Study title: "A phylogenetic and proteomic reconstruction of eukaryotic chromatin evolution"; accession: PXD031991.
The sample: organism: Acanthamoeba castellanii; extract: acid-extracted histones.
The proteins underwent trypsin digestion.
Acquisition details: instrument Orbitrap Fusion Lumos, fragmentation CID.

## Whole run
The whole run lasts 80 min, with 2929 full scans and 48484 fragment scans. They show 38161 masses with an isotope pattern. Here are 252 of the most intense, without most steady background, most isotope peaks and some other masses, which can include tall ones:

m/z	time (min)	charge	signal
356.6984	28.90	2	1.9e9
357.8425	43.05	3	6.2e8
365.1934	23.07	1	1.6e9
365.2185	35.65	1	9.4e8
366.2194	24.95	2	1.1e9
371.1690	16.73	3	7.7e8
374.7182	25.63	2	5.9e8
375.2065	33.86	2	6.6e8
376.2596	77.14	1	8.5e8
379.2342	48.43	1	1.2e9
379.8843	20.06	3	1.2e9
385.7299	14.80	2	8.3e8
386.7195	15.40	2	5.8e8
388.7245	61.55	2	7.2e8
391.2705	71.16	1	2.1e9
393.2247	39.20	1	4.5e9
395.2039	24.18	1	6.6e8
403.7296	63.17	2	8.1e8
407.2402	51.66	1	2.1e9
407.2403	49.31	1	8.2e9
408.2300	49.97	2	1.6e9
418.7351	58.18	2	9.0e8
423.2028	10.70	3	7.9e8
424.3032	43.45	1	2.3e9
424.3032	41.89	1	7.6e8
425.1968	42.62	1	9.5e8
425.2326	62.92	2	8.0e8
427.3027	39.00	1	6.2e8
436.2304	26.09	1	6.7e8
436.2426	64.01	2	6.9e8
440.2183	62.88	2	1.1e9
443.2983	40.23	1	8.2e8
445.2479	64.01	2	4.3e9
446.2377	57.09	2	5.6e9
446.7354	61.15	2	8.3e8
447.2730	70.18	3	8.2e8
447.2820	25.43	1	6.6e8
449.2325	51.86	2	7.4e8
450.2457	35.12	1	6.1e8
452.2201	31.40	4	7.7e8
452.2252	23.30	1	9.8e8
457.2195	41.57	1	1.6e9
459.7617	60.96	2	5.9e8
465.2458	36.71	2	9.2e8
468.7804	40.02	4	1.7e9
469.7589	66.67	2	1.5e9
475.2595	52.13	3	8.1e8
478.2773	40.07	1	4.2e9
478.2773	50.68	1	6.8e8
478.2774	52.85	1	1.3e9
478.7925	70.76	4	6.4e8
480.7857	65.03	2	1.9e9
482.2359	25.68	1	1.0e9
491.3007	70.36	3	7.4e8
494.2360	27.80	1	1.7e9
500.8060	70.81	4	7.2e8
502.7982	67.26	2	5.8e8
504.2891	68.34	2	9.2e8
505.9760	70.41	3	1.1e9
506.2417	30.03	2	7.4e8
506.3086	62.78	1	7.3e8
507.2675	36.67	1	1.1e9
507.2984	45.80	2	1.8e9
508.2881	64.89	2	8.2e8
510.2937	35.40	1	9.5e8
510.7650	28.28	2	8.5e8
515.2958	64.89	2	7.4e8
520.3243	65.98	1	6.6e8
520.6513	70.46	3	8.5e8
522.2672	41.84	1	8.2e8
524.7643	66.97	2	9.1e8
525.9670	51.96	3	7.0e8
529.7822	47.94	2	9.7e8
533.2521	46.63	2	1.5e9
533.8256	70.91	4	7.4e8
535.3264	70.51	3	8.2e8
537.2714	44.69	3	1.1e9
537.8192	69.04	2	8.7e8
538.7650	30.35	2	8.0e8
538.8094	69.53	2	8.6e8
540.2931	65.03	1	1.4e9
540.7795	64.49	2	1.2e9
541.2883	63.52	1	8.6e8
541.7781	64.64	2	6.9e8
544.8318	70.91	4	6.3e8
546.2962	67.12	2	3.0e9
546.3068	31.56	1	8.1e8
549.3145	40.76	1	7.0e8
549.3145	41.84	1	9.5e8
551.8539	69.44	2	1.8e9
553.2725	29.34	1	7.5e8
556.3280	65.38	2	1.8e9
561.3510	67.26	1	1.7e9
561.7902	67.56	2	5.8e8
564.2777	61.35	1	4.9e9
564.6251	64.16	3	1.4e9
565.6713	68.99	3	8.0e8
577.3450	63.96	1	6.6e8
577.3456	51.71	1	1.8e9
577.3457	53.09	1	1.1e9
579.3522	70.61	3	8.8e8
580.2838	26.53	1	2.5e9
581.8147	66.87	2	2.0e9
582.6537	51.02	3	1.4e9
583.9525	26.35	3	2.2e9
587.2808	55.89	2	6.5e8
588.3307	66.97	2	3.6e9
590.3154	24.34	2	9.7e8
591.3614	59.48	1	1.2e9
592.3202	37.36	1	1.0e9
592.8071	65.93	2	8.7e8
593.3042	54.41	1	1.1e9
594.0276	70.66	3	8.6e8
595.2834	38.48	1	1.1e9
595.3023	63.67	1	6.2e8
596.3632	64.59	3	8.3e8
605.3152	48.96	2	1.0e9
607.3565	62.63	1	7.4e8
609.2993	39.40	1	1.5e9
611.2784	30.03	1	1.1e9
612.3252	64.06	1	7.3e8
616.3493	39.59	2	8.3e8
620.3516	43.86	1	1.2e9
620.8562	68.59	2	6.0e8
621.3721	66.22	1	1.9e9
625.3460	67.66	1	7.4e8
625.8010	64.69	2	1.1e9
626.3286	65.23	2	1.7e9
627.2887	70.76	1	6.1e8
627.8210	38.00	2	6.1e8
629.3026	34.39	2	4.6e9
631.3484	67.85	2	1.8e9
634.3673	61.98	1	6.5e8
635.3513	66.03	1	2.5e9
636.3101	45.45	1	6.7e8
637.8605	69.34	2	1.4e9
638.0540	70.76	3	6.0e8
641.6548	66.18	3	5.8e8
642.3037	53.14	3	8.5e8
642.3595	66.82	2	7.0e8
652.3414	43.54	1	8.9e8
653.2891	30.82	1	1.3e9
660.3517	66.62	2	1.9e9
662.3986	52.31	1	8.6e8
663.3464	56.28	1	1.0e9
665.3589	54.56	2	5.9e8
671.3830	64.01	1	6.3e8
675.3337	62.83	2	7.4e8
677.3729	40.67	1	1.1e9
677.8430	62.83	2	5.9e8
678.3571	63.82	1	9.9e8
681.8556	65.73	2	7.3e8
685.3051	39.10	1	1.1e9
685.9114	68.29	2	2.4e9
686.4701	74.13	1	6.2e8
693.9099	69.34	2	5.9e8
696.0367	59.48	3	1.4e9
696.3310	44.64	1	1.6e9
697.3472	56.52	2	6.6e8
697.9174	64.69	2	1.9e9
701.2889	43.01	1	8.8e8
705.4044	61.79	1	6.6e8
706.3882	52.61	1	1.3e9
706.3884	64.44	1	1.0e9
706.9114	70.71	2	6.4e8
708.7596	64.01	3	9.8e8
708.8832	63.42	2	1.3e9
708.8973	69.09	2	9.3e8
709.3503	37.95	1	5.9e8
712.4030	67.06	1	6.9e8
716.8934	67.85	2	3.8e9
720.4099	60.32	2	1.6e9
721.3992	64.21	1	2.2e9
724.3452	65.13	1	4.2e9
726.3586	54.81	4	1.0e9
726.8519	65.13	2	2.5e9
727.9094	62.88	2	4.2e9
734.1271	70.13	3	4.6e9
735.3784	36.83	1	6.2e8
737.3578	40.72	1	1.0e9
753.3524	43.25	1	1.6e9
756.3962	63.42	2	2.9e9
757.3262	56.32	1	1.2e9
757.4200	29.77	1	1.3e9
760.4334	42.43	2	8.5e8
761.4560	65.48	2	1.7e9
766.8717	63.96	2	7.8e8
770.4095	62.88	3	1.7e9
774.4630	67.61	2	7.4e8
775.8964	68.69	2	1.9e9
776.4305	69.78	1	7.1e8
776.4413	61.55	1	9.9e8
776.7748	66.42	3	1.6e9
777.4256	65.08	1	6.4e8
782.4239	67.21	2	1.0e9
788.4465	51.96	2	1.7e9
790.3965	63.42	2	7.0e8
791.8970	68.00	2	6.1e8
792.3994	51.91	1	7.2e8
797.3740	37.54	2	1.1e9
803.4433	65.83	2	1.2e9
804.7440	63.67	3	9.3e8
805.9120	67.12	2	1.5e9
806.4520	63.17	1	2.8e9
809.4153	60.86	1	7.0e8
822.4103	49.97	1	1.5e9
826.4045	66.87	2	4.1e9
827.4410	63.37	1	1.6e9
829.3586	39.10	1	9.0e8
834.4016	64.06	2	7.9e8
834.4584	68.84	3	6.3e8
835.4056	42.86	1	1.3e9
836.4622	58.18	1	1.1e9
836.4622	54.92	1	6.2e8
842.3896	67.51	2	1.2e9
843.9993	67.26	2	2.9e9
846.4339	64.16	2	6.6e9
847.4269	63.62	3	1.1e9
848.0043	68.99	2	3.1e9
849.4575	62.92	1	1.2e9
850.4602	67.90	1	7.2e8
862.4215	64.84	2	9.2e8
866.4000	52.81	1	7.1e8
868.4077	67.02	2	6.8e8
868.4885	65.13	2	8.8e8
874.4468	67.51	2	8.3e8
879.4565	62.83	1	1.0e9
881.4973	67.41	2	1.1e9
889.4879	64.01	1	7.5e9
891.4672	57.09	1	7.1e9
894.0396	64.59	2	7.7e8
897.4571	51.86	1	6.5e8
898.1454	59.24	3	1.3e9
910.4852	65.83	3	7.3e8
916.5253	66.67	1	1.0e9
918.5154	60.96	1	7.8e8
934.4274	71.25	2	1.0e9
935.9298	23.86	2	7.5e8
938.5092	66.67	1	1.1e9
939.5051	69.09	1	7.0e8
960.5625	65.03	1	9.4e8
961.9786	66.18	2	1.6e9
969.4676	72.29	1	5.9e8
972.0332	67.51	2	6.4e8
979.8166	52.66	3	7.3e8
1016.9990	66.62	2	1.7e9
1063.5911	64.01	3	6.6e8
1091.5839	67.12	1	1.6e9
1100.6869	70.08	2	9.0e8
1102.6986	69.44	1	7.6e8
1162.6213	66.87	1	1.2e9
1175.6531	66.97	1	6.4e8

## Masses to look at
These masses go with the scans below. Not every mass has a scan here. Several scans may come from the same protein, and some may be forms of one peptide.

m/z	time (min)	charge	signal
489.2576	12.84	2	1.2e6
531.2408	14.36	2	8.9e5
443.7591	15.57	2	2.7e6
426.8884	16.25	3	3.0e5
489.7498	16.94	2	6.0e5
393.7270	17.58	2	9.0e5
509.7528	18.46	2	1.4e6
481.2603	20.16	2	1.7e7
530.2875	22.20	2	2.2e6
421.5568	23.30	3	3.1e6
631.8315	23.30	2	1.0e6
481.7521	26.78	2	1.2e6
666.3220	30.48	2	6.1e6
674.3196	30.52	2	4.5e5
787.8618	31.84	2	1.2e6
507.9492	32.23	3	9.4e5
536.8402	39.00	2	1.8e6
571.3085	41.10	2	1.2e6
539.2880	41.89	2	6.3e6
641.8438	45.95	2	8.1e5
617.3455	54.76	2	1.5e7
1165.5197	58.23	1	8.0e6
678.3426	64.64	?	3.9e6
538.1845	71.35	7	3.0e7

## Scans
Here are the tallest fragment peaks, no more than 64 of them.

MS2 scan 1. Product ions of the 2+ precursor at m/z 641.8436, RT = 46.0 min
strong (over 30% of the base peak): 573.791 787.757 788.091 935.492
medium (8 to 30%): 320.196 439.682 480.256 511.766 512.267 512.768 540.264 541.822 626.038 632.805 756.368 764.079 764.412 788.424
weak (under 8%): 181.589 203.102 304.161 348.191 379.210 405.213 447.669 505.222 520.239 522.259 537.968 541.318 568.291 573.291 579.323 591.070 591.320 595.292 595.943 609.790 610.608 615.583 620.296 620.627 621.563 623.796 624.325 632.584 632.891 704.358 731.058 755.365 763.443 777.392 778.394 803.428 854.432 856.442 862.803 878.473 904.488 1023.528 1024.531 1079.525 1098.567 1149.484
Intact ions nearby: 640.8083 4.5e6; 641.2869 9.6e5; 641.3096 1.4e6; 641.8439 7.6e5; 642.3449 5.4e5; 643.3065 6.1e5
Fragment annotation: 320.196 = a2, 348.191 = b2, 379.210 = y3, 405.213 = b3, 480.256 = y4, 520.239 = b4, 579.323 = y5, 704.358 = b5, 763.443 = y6, 803.428 = b6, 878.473 = y7, 935.492 = y8, 1098.567 = y9
Rank 1: K(prop)YGDK(prop)VTFGR
Confidence: highly likely, 85%
Alternative assignments: something unlisted (less likely, 15%)
Protein: Putative thioredoxin (trxA1, A0A060HL08, Nitrososphaera viennensis)

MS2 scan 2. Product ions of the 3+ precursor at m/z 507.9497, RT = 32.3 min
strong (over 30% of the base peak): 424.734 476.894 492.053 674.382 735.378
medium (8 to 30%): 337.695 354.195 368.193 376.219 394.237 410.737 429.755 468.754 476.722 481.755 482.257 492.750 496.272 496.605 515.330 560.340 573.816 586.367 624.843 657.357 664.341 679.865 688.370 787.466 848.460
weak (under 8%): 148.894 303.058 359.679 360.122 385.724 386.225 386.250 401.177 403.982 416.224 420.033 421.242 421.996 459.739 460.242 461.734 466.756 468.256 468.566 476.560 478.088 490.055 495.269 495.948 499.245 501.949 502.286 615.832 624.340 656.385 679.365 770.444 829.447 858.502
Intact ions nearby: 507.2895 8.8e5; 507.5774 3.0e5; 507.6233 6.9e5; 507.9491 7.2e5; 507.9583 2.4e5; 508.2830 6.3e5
Fragment annotation: 337.695 = y5^2, 359.679 = b7-17^2, 368.193 = b7^2, 376.219 = y3, 385.724 = y6-17^2, 394.237 = y6^2, 416.224 = b8-17^2, 421.242 = y7-17^2, 424.734 = b8^2, 429.755 = y7^2, 481.755 = b9^2, 482.257 = b9^2 isotope, 501.949 = parent-18^3, 502.286 = parent-18^3 isotope, 560.340 = y4, 573.816 = b10^2, 615.832 = b11-17^2, 624.340 = b11^2, 624.843 = b11^2 isotope, 657.357 = y5-17, 664.341 = b6, 674.382 = y5, 679.365 = b12-18^2, 688.370 = b12^2, 735.378 = b7, 770.444 = y6-17, 787.466 = y6, 848.460 = b8, 858.502 = y7
Rank 1: NGHELLAINK(prop)TQK
Confidence: highly likely, 90%
Protein: Putative SirA family protein (NVIE_008180, A0A060HIA9, Nitrososphaera viennensis)

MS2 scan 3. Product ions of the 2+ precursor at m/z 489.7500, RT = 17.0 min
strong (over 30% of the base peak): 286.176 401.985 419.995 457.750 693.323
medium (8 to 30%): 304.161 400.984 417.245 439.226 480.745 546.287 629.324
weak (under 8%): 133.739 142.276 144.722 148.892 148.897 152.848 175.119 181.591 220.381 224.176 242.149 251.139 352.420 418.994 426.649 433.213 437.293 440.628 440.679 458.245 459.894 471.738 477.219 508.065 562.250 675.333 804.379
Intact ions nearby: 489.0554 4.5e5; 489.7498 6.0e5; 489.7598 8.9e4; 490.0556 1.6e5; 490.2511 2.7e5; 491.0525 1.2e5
Fragment annotation: 175.119 = y1, 286.176 = b2, 304.161 = y2, 417.245 = y3, 433.213 = b3, 439.226 = y6^2, 457.750 = parent-64^2, 480.745 = parent-18^2, 546.287 = y4, 562.250 = b4, 629.324 = y5-64, 675.333 = b5, 693.323 = y5, 804.379 = b6
Rank 1: TK(prop)M(ox)EIER
Confidence: highly likely, 90%
Protein: Putative SirA family protein (NVIE_008180, A0A060HIA9, Nitrososphaera viennensis)

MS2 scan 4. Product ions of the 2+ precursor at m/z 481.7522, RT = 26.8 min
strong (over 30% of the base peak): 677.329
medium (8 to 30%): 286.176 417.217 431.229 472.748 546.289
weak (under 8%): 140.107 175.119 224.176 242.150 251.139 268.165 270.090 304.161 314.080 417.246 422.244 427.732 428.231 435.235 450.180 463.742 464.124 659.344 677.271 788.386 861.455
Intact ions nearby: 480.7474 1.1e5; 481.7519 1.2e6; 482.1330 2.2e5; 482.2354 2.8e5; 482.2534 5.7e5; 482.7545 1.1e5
Relative to scan 3, this peptide measures about 16.00 Da lighter. Shared peaks include scan 3's b2, y1, y2, y3 and y4. Shifted by that mass, divided by the ion's charge: scan 3's b3 to 417.217, b5 to 659.344, b6 to 788.386, y5 to 677.329, y6^2 to 431.229.
Fragment annotation: 175.119 = y1, 268.165 = b2-18, 286.176 = b2, 304.161 = y2, 417.217 = b3, 417.246 = y3, 431.229 = y6^2, 472.748 = parent-18^2, 546.289 = y4, 659.344 = b5, 677.329 = y5, 788.386 = b6, 861.455 = y6
Rank 1: TK(prop)MEIER
Confidence: highly likely, 90%
Protein: Putative SirA family protein (NVIE_008180, A0A060HIA9, Nitrososphaera viennensis)

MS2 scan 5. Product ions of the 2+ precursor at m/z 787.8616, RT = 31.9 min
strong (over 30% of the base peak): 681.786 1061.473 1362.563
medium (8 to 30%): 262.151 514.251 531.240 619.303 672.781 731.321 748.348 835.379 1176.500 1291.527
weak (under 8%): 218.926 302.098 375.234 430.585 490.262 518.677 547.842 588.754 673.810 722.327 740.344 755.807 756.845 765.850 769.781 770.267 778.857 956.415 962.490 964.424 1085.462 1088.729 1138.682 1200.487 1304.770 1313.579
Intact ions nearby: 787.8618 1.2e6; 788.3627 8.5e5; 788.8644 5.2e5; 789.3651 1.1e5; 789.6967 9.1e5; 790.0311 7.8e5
Fragment annotation: 262.151 = y2, 302.098 = int(ADD), 375.234 = y3, 490.262 = y4, 514.251 = b5, 531.240 = y9^2, 588.754 = y10^2, 619.303 = y5, 672.781 = y12-18^2, 681.786 = y12^2, 731.321 = y13^2, 740.344 = b7, 748.348 = y6, 778.857 = parent-18^2, 835.379 = y7, 956.415 = b9, 964.424 = y8, 1061.473 = y9, 1085.462 = b10, 1176.500 = y10, 1200.487 = b11, 1291.527 = y11, 1313.579 = b12, 1362.563 = y12
Rank 1: IVADDPESEEDISR
Confidence: almost certain, 99%
Protein: Putative SirA family protein (NVIE_008180, A0A060HIA9, Nitrososphaera viennensis)

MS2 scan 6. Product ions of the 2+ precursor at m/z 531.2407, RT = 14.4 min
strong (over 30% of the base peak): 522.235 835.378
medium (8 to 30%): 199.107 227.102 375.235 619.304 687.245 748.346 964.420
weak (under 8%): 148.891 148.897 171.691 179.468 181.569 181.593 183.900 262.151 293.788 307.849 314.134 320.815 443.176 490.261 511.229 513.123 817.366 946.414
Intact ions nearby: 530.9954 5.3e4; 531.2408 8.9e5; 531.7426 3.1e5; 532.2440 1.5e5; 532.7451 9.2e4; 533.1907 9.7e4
Compared with scan 5, the neutral mass is about 513.24 Da lighter. Recurring here: that scan's y2, y3, y4, y5, y6, y7 and y8. Shifted by that mass: scan 5's b7 to 227.102 (b2 here), b9 to 443.176 (b4 here), b11 to 687.245 (b6 here).
Fragment annotation: 199.107 = a2, 227.102 = b2, 262.151 = y2, 314.134 = b3, 375.235 = y3, 443.176 = b4, 490.261 = y4, 522.235 = parent-18^2, 619.304 = y5, 687.245 = b6, 748.346 = y6, 817.366 = y7-18, 835.378 = y7, 946.414 = y8-18, 964.420 = y8
Rank 1: PESEEDISR
Confidence: almost certain, 99%
Protein: Putative SirA family protein (NVIE_008180, A0A060HIA9, Nitrososphaera viennensis)

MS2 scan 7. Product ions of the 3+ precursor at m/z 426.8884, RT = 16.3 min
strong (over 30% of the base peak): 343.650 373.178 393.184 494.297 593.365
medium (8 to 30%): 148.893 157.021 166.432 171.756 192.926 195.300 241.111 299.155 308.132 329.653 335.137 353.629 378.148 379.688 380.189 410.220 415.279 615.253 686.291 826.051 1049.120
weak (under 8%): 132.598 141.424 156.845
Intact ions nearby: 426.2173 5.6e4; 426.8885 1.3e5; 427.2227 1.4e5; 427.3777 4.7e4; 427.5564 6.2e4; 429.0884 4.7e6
Fragment annotation: 308.132 = b5^2, 335.137 = b6-17^2, 343.650 = b6^2, 393.184 = b7^2, 494.297 = y4, 593.365 = y5, 615.253 = b5, 686.291 = b6
Rank 1: THTM(ox)QAVAIYK
Confidence: more likely than not, 65%
Alternative assignments: something unlisted (less likely, 35%)
Protein: Large ribosomal subunit protein eL42 (rpl44e, A0A060HUA7, Nitrososphaera viennensis), if the peptide is right

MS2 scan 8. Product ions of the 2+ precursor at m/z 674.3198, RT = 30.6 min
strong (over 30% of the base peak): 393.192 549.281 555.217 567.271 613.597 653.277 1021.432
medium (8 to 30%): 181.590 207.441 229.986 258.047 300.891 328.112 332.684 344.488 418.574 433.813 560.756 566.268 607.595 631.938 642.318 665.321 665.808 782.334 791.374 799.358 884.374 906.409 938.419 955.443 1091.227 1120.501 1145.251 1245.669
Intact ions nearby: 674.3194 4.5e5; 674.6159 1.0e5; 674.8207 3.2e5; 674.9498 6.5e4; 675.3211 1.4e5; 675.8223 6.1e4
Fragment annotation: 393.192 = y3, 549.281 = y5, 560.756 = y10^2, 642.318 = parent-64^2, 653.277 = b6-18, 665.321 = parent-18^2, 665.808 = parent-17^2, 782.334 = b7-17, 791.374 = y7, 799.358 = b7, 906.409 = y8, 938.419 = b9-17, 955.443 = b9, 1021.432 = y9, 1120.501 = y10
Rank 1: LNVDDNQGVAM(ox)R
Confidence: almost certain, 99%
Protein: Putative thioredoxin (trxA1, A0A060HL08, Nitrososphaera viennensis)

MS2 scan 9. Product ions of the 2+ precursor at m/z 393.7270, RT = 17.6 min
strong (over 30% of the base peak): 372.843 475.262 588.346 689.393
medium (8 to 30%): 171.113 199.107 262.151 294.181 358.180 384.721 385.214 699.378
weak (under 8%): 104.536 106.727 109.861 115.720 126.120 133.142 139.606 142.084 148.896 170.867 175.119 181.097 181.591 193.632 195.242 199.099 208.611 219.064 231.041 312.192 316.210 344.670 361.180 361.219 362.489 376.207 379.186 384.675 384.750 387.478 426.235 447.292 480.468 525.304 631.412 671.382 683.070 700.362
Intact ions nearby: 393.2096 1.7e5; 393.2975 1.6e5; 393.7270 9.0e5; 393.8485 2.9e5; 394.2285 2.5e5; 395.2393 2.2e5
Fragment annotation: 171.113 = a2, 175.119 = y1, 181.097 = b2-18, 199.107 = b2, 262.151 = y2, 294.181 = b3-18, 312.192 = b3, 361.219 = y3, 384.721 = parent-18^2, 385.214 = parent-17^2, 426.235 = b4, 475.262 = y4, 525.304 = b5, 588.346 = y5, 671.382 = y6-18, 689.393 = y6
Rank 1: PTINVSR
Confidence: almost certain, 99%
Protein: Putative polyketide cyclase/dehydrase (NVIE_011330, A0A060HFH4, Nitrososphaera viennensis)

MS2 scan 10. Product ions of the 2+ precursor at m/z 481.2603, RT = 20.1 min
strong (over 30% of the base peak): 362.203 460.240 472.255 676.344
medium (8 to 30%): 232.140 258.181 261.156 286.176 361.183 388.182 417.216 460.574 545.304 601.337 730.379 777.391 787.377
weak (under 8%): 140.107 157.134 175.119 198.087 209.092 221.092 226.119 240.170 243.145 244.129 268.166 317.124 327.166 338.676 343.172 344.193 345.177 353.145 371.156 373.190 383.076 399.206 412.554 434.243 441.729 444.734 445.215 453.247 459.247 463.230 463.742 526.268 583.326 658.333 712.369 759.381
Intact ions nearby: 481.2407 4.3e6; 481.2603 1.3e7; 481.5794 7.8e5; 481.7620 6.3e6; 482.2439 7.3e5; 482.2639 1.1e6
Fragment annotation: 157.134 = a1, 175.119 = y1, 232.140 = y2, 258.181 = a2, 268.166 = b2-18, 286.176 = b2, 338.676 = y5^2, 343.172 = y3-18, 361.183 = y3, 399.206 = b3-18, 417.216 = b3, 445.215 = int(MK(prop)E), 472.255 = parent-18^2, 545.304 = y4, 583.326 = b4-18, 601.337 = b4, 658.333 = y5-18, 676.344 = y5, 712.369 = b5-18, 730.379 = b5, 759.381 = y6-18, 777.391 = y6
Rank 1: K(prop)TMK(prop)EGR
Confidence: highly likely, 85%
Alternative assignments: something unlisted (less likely, 15%)
Protein: Large ribosomal subunit protein eL42 (rpl44e, A0A060HUA7, Nitrososphaera viennensis)

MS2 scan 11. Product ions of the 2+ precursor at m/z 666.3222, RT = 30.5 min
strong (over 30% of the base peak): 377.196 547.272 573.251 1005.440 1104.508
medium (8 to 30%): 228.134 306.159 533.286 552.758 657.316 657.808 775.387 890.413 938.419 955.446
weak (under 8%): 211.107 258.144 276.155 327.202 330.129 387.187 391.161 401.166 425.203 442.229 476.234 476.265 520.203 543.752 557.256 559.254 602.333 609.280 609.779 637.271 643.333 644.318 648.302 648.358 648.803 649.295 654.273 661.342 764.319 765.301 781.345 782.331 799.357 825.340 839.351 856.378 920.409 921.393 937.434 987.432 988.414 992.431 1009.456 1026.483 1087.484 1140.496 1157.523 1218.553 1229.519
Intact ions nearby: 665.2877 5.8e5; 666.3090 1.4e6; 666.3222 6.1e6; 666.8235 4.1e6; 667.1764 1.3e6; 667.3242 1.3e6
Compared with scan 8, the neutral mass is about 16.00 Da lighter. Recurring here: that scan's b7 and b9. Shifted by that mass: that scan's y3 to 377.196, y5 to 533.286, y7 to 775.387, y8 to 890.413, y9 to 1005.440.
Fragment annotation: 211.107 = b2-17, 228.134 = b2, 306.159 = y2, 327.202 = b3, 330.129 = int(VDD), 377.196 = y3, 425.203 = b4-17, 442.229 = b4, 476.265 = y4, 533.286 = y5, 543.752 = y10-18^2, 552.758 = y10^2, 557.256 = b5, 609.779 = y11^2, 644.318 = y6-17, 654.273 = b6-17, 657.316 = parent-18^2, 657.808 = parent-17^2, 661.342 = y6, 775.387 = y7, 781.345 = b7-18, 782.331 = b7-17, 799.357 = b7, 839.351 = b8-17, 856.378 = b8, 890.413 = y8, 937.434 = b9-18, 938.419 = b9-17, 955.446 = b9, 987.432 = y9-18, 988.414 = y9-17, 1005.440 = y9, 1009.456 = b10-17, 1026.483 = b10, 1087.484 = y10-17, 1104.508 = y10, 1140.496 = b11-17, 1157.523 = b11, 1218.553 = y11
Rank 1: LNVDDNQGVAMR
Confidence: almost certain, 99%
Protein: Putative thioredoxin (trxA1, A0A060HL08, Nitrososphaera viennensis)

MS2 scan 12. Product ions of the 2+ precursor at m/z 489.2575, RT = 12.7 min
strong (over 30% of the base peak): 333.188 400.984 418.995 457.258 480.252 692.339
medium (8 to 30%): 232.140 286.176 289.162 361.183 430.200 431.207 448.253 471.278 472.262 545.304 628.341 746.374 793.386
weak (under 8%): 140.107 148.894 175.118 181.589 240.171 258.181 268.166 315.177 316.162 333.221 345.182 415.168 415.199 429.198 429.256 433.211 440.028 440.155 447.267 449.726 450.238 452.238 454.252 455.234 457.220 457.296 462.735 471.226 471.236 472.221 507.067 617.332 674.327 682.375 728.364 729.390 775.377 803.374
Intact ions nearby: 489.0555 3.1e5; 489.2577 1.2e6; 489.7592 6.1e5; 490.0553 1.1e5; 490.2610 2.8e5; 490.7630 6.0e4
Against scan 10, the neutral mass is about 15.99 Da heavier. Shared peaks include that scan's b2, y1, y2, y3 and y4. Moved by the same mass: that scan's b3 to 433.211, b4 to 617.332, b5 to 746.374, y5 to 692.339, y6 to 793.386.
Fragment annotation: 175.118 = y1, 232.140 = y2, 258.181 = a2, 268.166 = b2-18, 286.176 = b2, 361.183 = y3, 415.199 = b3-18, 433.211 = b3, 457.258 = parent-64^2, 480.252 = parent-18^2, 545.304 = y4, 617.332 = b4, 628.341 = y5-64, 674.327 = y5-18, 682.375 = b5-64, 692.339 = y5, 728.364 = b5-18, 729.390 = y6-64, 746.374 = b5, 775.377 = y6-18, 793.386 = y6
Rank 1: K(prop)TM(ox)K(prop)EGR
Confidence: highly likely, 85%
Alternative assignments: something unlisted (less likely, 15%)
Protein: Large ribosomal subunit protein eL42 (rpl44e, A0A060HUA7, Nitrososphaera viennensis)

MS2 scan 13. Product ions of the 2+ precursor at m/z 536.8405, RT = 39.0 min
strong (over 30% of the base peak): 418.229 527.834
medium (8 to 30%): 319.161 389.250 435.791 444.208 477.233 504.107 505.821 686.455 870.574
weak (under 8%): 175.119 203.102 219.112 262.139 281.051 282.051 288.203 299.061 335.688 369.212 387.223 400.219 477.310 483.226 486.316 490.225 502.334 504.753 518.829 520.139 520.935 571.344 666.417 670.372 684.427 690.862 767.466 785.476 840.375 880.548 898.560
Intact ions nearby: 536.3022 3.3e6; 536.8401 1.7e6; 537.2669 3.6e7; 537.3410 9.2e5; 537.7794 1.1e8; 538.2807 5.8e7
Fragment annotation: 175.119 = y1, 203.102 = b2, 288.203 = y2, 369.212 = b3-18, 387.223 = b3, 389.250 = y3, 435.791 = y6^2, 477.310 = y7-18^2, 486.316 = y7^2, 502.334 = y4, 527.834 = parent-18^2, 571.344 = b4, 666.417 = b5-18, 684.427 = b5, 686.455 = y5, 767.466 = b6-18, 785.476 = b6, 870.574 = y6, 880.548 = b7-18, 898.560 = b7
Rank 1: TTK(prop)K(prop)ITLR
Confidence: highly likely, 90%
Protein: Large ribosomal subunit protein eL42 (rpl44e, A0A060HUA7, Nitrososphaera viennensis)

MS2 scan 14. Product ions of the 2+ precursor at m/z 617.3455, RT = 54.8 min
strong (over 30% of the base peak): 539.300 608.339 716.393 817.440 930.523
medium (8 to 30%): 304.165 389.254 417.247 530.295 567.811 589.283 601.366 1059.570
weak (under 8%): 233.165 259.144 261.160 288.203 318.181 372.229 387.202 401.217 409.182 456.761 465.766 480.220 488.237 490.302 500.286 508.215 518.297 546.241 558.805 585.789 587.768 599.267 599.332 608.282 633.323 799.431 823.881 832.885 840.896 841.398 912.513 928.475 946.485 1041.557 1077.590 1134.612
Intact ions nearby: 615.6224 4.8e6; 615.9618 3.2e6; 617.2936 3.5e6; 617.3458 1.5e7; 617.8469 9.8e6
Fragment annotation: 233.165 = int(FL-28), 261.160 = int(FL), 288.203 = y2, 304.165 = b3, 318.181 = int(GFL), 389.254 = a4, 417.247 = b4, 456.761 = y7-18^2, 465.766 = y7^2, 490.302 = a5, 500.286 = b5-18, 518.297 = b5, 539.300 = y8^2, 558.805 = y9-18^2, 567.811 = y9^2, 601.366 = y4, 608.339 = parent-18^2, 633.323 = b6, 716.393 = y5, 799.431 = b7-18, 817.440 = b7, 912.513 = y7-18, 928.475 = b8-18, 930.523 = y7, 946.485 = b8, 1041.557 = b9-18, 1059.570 = b9, 1077.590 = y8, 1134.612 = y9
Rank 1: VGFLTDK(prop)ELR
Confidence: less likely, 30%
Alternative assignments: something unlisted (more likely than not, 70%)
Protein: Small ribosomal subunit protein uS13 (rps13p, A0A060HPB0, Nitrososphaera viennensis), if the peptide is right

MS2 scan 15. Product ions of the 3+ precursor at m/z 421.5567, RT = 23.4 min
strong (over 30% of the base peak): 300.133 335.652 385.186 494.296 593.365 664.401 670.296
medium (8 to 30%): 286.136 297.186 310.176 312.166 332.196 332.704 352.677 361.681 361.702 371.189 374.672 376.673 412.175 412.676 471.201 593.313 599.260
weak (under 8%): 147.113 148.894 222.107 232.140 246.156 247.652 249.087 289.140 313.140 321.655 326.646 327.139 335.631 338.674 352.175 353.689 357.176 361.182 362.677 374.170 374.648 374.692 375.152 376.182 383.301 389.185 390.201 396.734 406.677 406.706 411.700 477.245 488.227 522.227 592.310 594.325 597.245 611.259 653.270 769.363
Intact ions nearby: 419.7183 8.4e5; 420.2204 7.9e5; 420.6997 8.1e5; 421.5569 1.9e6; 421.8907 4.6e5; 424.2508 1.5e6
Fragment annotation: 147.113 = y1, 247.652 = y4^2, 297.186 = y5^2, 300.133 = b5^2, 310.176 = y2, 312.166 = a3, 326.646 = b6-18^2, 327.139 = b6-17^2, 332.704 = y6^2, 335.652 = b6^2, 376.182 = b7-18^2, 376.673 = b7-17^2, 385.186 = b7^2, 396.734 = y7^2, 411.700 = b8-18^2, 471.201 = b4, 477.245 = b9^2, 494.296 = y4, 593.365 = y5, 599.260 = b5, 653.270 = b6-17, 664.401 = y6, 670.296 = b6, 769.363 = b7
Rank 1: THTMQAVAIYK
Confidence: almost certain, 98%
Protein: Large ribosomal subunit protein eL42 (rpl44e, A0A060HUA7, Nitrososphaera viennensis)

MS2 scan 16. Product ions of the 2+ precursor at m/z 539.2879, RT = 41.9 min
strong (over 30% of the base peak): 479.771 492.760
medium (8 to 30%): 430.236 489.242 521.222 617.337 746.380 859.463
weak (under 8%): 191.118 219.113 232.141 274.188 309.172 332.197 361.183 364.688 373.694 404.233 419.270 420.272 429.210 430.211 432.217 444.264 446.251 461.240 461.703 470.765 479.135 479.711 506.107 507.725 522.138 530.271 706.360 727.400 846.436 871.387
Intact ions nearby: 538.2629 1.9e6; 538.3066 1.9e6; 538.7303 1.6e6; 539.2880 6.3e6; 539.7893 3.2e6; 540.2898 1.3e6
Fragment annotation: 232.141 = y2, 309.172 = y6^2, 364.688 = y7-18^2, 373.694 = y7^2, 430.236 = y8^2, 461.240 = y5, 617.337 = y6, 746.380 = y7, 859.463 = y8
Rank 1: ESLERASAGR with an M+2 precursor
Confidence: more likely than not, 75%
Alternative assignments: something unlisted (less likely, 25%)
Protein: Uncharacterized protein (GN958_ATG07640, A0A8S9UW01, Phytophthora infestans), if the peptide is right

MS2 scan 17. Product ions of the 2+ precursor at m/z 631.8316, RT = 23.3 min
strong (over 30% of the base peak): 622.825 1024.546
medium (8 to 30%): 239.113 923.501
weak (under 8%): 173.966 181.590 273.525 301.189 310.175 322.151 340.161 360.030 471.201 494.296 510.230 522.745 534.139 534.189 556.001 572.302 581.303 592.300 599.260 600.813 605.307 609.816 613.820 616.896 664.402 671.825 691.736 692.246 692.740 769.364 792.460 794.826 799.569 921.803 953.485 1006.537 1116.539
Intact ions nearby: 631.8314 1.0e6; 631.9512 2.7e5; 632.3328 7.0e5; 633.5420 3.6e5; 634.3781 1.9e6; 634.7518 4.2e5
The same neutral mass as scan 15, at another charge and at about the same time. The peaks in common include scan 15's b4, b5, b7, y2, y4 and y6.
Fragment annotation: 239.113 = b2, 310.175 = y2, 322.151 = b3-18, 340.161 = b3, 471.201 = b4, 494.296 = y4, 572.302 = y10-18^2, 581.303 = y10^2, 599.260 = b5, 622.825 = parent-18^2, 664.402 = y6, 769.364 = b7, 792.460 = y7, 923.501 = y8, 953.485 = b9, 1006.537 = y9-18, 1024.546 = y9, 1116.539 = b10
Rank 1: THTMQAVAIYK
Confidence: almost certain, 99%
Protein: Large ribosomal subunit protein eL42 (rpl44e, A0A060HUA7, Nitrososphaera viennensis)

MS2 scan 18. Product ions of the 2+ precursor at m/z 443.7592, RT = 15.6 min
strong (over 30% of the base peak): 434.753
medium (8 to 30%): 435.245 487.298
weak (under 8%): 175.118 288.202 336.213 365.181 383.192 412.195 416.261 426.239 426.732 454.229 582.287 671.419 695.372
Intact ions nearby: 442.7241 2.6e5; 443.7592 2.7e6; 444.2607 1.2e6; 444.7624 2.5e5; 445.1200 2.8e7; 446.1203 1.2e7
Fragment annotation: 175.118 = y1, 288.202 = y2, 336.213 = y5^2, 383.192 = b3-17, 416.261 = y3, 434.753 = parent-18^2, 435.245 = parent-17^2, 454.229 = b4-17, 487.298 = y4, 582.287 = b5-17, 671.419 = y5, 695.372 = b6-17
Rank 1: QSK(prop)AQIR
Confidence: highly likely, 90%
Protein: Uncharacterized protein (NVIE_011440, A0A060HFI8, Nitrososphaera viennensis)

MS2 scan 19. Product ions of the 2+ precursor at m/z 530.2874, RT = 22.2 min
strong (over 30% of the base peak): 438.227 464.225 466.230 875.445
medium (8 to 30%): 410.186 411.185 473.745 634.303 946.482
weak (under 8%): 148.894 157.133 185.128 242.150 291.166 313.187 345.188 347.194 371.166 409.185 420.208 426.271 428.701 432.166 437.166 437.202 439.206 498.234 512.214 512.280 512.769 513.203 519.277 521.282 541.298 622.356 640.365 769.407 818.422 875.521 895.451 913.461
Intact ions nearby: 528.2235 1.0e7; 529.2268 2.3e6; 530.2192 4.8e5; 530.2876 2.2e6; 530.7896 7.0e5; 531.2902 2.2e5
Fragment annotation: 157.133 = a2, 185.128 = b2, 242.150 = b3, 291.166 = y3, 313.187 = int(AGK(prop)), 420.208 = y4, 426.271 = b4, 438.227 = y8^2, 473.745 = y9^2, 519.277 = y5, 521.282 = parent-18^2, 541.298 = b5, 622.356 = b6-18, 634.303 = y6, 640.365 = b6, 769.407 = b7, 818.422 = y7, 875.445 = y8, 895.451 = b9-18, 913.461 = b9, 946.482 = y9
Rank 1: IAGK(prop)DVEGSK
Confidence: highly likely, 90%
Protein: Small ribosomal subunit protein uS13 (rps13p, A0A060HPB0, Nitrososphaera viennensis)

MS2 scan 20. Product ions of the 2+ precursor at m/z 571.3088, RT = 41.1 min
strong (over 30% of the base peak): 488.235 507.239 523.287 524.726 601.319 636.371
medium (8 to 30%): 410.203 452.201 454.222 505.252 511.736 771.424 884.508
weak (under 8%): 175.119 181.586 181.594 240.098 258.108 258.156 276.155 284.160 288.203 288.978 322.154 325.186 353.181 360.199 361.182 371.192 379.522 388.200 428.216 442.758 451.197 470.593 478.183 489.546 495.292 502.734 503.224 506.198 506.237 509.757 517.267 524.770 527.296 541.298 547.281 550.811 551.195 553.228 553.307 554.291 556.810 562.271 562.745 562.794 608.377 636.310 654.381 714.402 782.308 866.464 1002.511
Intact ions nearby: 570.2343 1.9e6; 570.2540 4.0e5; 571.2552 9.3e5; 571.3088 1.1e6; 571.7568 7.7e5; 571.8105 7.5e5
Fragment annotation: 240.098 = b2-18, 258.108 = b2, 276.155 = y2, 353.181 = b3-18, 371.192 = b3, 410.203 = b4-18, 428.216 = b4, 442.758 = y8^2, 488.235 = y4, 523.287 = b5-18, 541.298 = b5, 562.794 = parent-17^2, 601.319 = y5, 636.371 = b6-18, 654.381 = b6, 714.402 = y6, 771.424 = y7, 866.464 = b8, 884.508 = y8
Rank 1: EQIGLIPDEK
Confidence: almost certain, 99%
Protein: Uncharacterized protein (NVIE_004540, A0A060HGB8, Nitrososphaera viennensis)

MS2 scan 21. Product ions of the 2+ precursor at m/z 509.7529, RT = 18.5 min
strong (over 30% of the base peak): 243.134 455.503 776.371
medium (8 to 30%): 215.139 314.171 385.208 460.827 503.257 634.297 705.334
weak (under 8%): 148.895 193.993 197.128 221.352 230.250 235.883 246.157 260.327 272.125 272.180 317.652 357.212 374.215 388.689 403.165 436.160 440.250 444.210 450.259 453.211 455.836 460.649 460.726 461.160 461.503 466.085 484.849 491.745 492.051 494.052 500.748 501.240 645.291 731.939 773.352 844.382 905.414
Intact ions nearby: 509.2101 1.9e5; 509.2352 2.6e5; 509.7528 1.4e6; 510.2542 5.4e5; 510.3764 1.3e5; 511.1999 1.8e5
Fragment annotation: 215.139 = a2, 243.134 = b2, 246.157 = y2, 272.125 = int(EAA), 314.171 = b3, 317.652 = y5^2, 357.212 = a4, 374.215 = y3, 385.208 = b4, 388.689 = y7^2, 403.165 = int(EAAM), 444.210 = y8-18^2, 453.211 = y8^2, 500.748 = parent-18^2, 501.240 = parent-17^2, 503.257 = y4, 634.297 = y5, 645.291 = b6, 705.334 = y6, 773.352 = b7, 776.371 = y7, 844.382 = b8, 905.414 = y8
Rank 1: IEAAMEQAR
Confidence: almost certain, 99%
Protein: Putative ribosome maturation protein SDO1 (NVIE_000230, A0A060HKU3, Nitrososphaera viennensis)

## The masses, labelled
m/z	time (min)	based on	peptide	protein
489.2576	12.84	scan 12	K(prop)TM(ox)K(prop)EGR	rpl44e
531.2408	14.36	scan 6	PESEEDISR	Putative SirA family protein (A0A060HIA9)
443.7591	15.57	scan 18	QSK(prop)AQIR	Uncharacterized protein (A0A060HFI8)
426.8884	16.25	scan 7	THTM(ox)QAVAIYK (uncertain)	rpl44e, if the peptide is right
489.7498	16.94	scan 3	TK(prop)M(ox)EIER	Putative SirA family protein (A0A060HIA9)
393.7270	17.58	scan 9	PTINVSR	Putative polyketide cyclase/dehydrase (A0A060HFH4)
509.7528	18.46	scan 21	IEAAMEQAR	Putative ribosome maturation protein SDO1 (A0A060HKU3)
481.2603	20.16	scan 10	K(prop)TMK(prop)EGR	rpl44e
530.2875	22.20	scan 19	IAGK(prop)DVEGSK	rps13p
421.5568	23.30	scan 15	THTMQAVAIYK	rpl44e
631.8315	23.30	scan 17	THTMQAVAIYK	rpl44e
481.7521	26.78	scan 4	TK(prop)MEIER	Putative SirA family protein (A0A060HIA9)
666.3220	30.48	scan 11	LNVDDNQGVAMR	trxA1
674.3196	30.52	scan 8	LNVDDNQGVAM(ox)R	trxA1
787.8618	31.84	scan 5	IVADDPESEEDISR	Putative SirA family protein (A0A060HIA9)
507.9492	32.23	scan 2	NGHELLAINK(prop)TQK	Putative SirA family protein (A0A060HIA9)
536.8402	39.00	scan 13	TTK(prop)K(prop)ITLR	rpl44e
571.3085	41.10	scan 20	EQIGLIPDEK	Uncharacterized protein (A0A060HGB8)
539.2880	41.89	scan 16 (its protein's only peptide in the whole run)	ESLERASAGR with an M+2 precursor (uncertain)	Uncharacterized protein (A0A8S9UW01), if the peptide is right (rests on one peptide)
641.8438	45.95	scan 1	K(prop)YGDK(prop)VTFGR	trxA1
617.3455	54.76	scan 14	VGFLTDK(prop)ELR (only a guess)	rps13p, if the peptide is right
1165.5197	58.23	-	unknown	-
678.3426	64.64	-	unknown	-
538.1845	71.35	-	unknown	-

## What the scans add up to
- Scans 1, 8 and 11: 2 peptides of Putative thioredoxin (trxA1, A0A060HL08, Nitrososphaera viennensis). These scans cover residues 54-75 of its 113 residues.
- Scans 2, 3, 4, 5 and 6: 4 peptides of Putative SirA family protein (NVIE_008180, A0A060HIA9, Nitrososphaera viennensis). These scans cover residues 29-35, 44-57 and 62-74 of its 84 residues.
- Scans 10, 12, 13, 15 and 17: 3 peptides of Large ribosomal subunit protein eL42 (rpl44e, A0A060HUA7, Nitrososphaera viennensis). These scans cover residues 16-26, 61-68 and 77-83 of its 90 residues. Scan 7 may belong here too.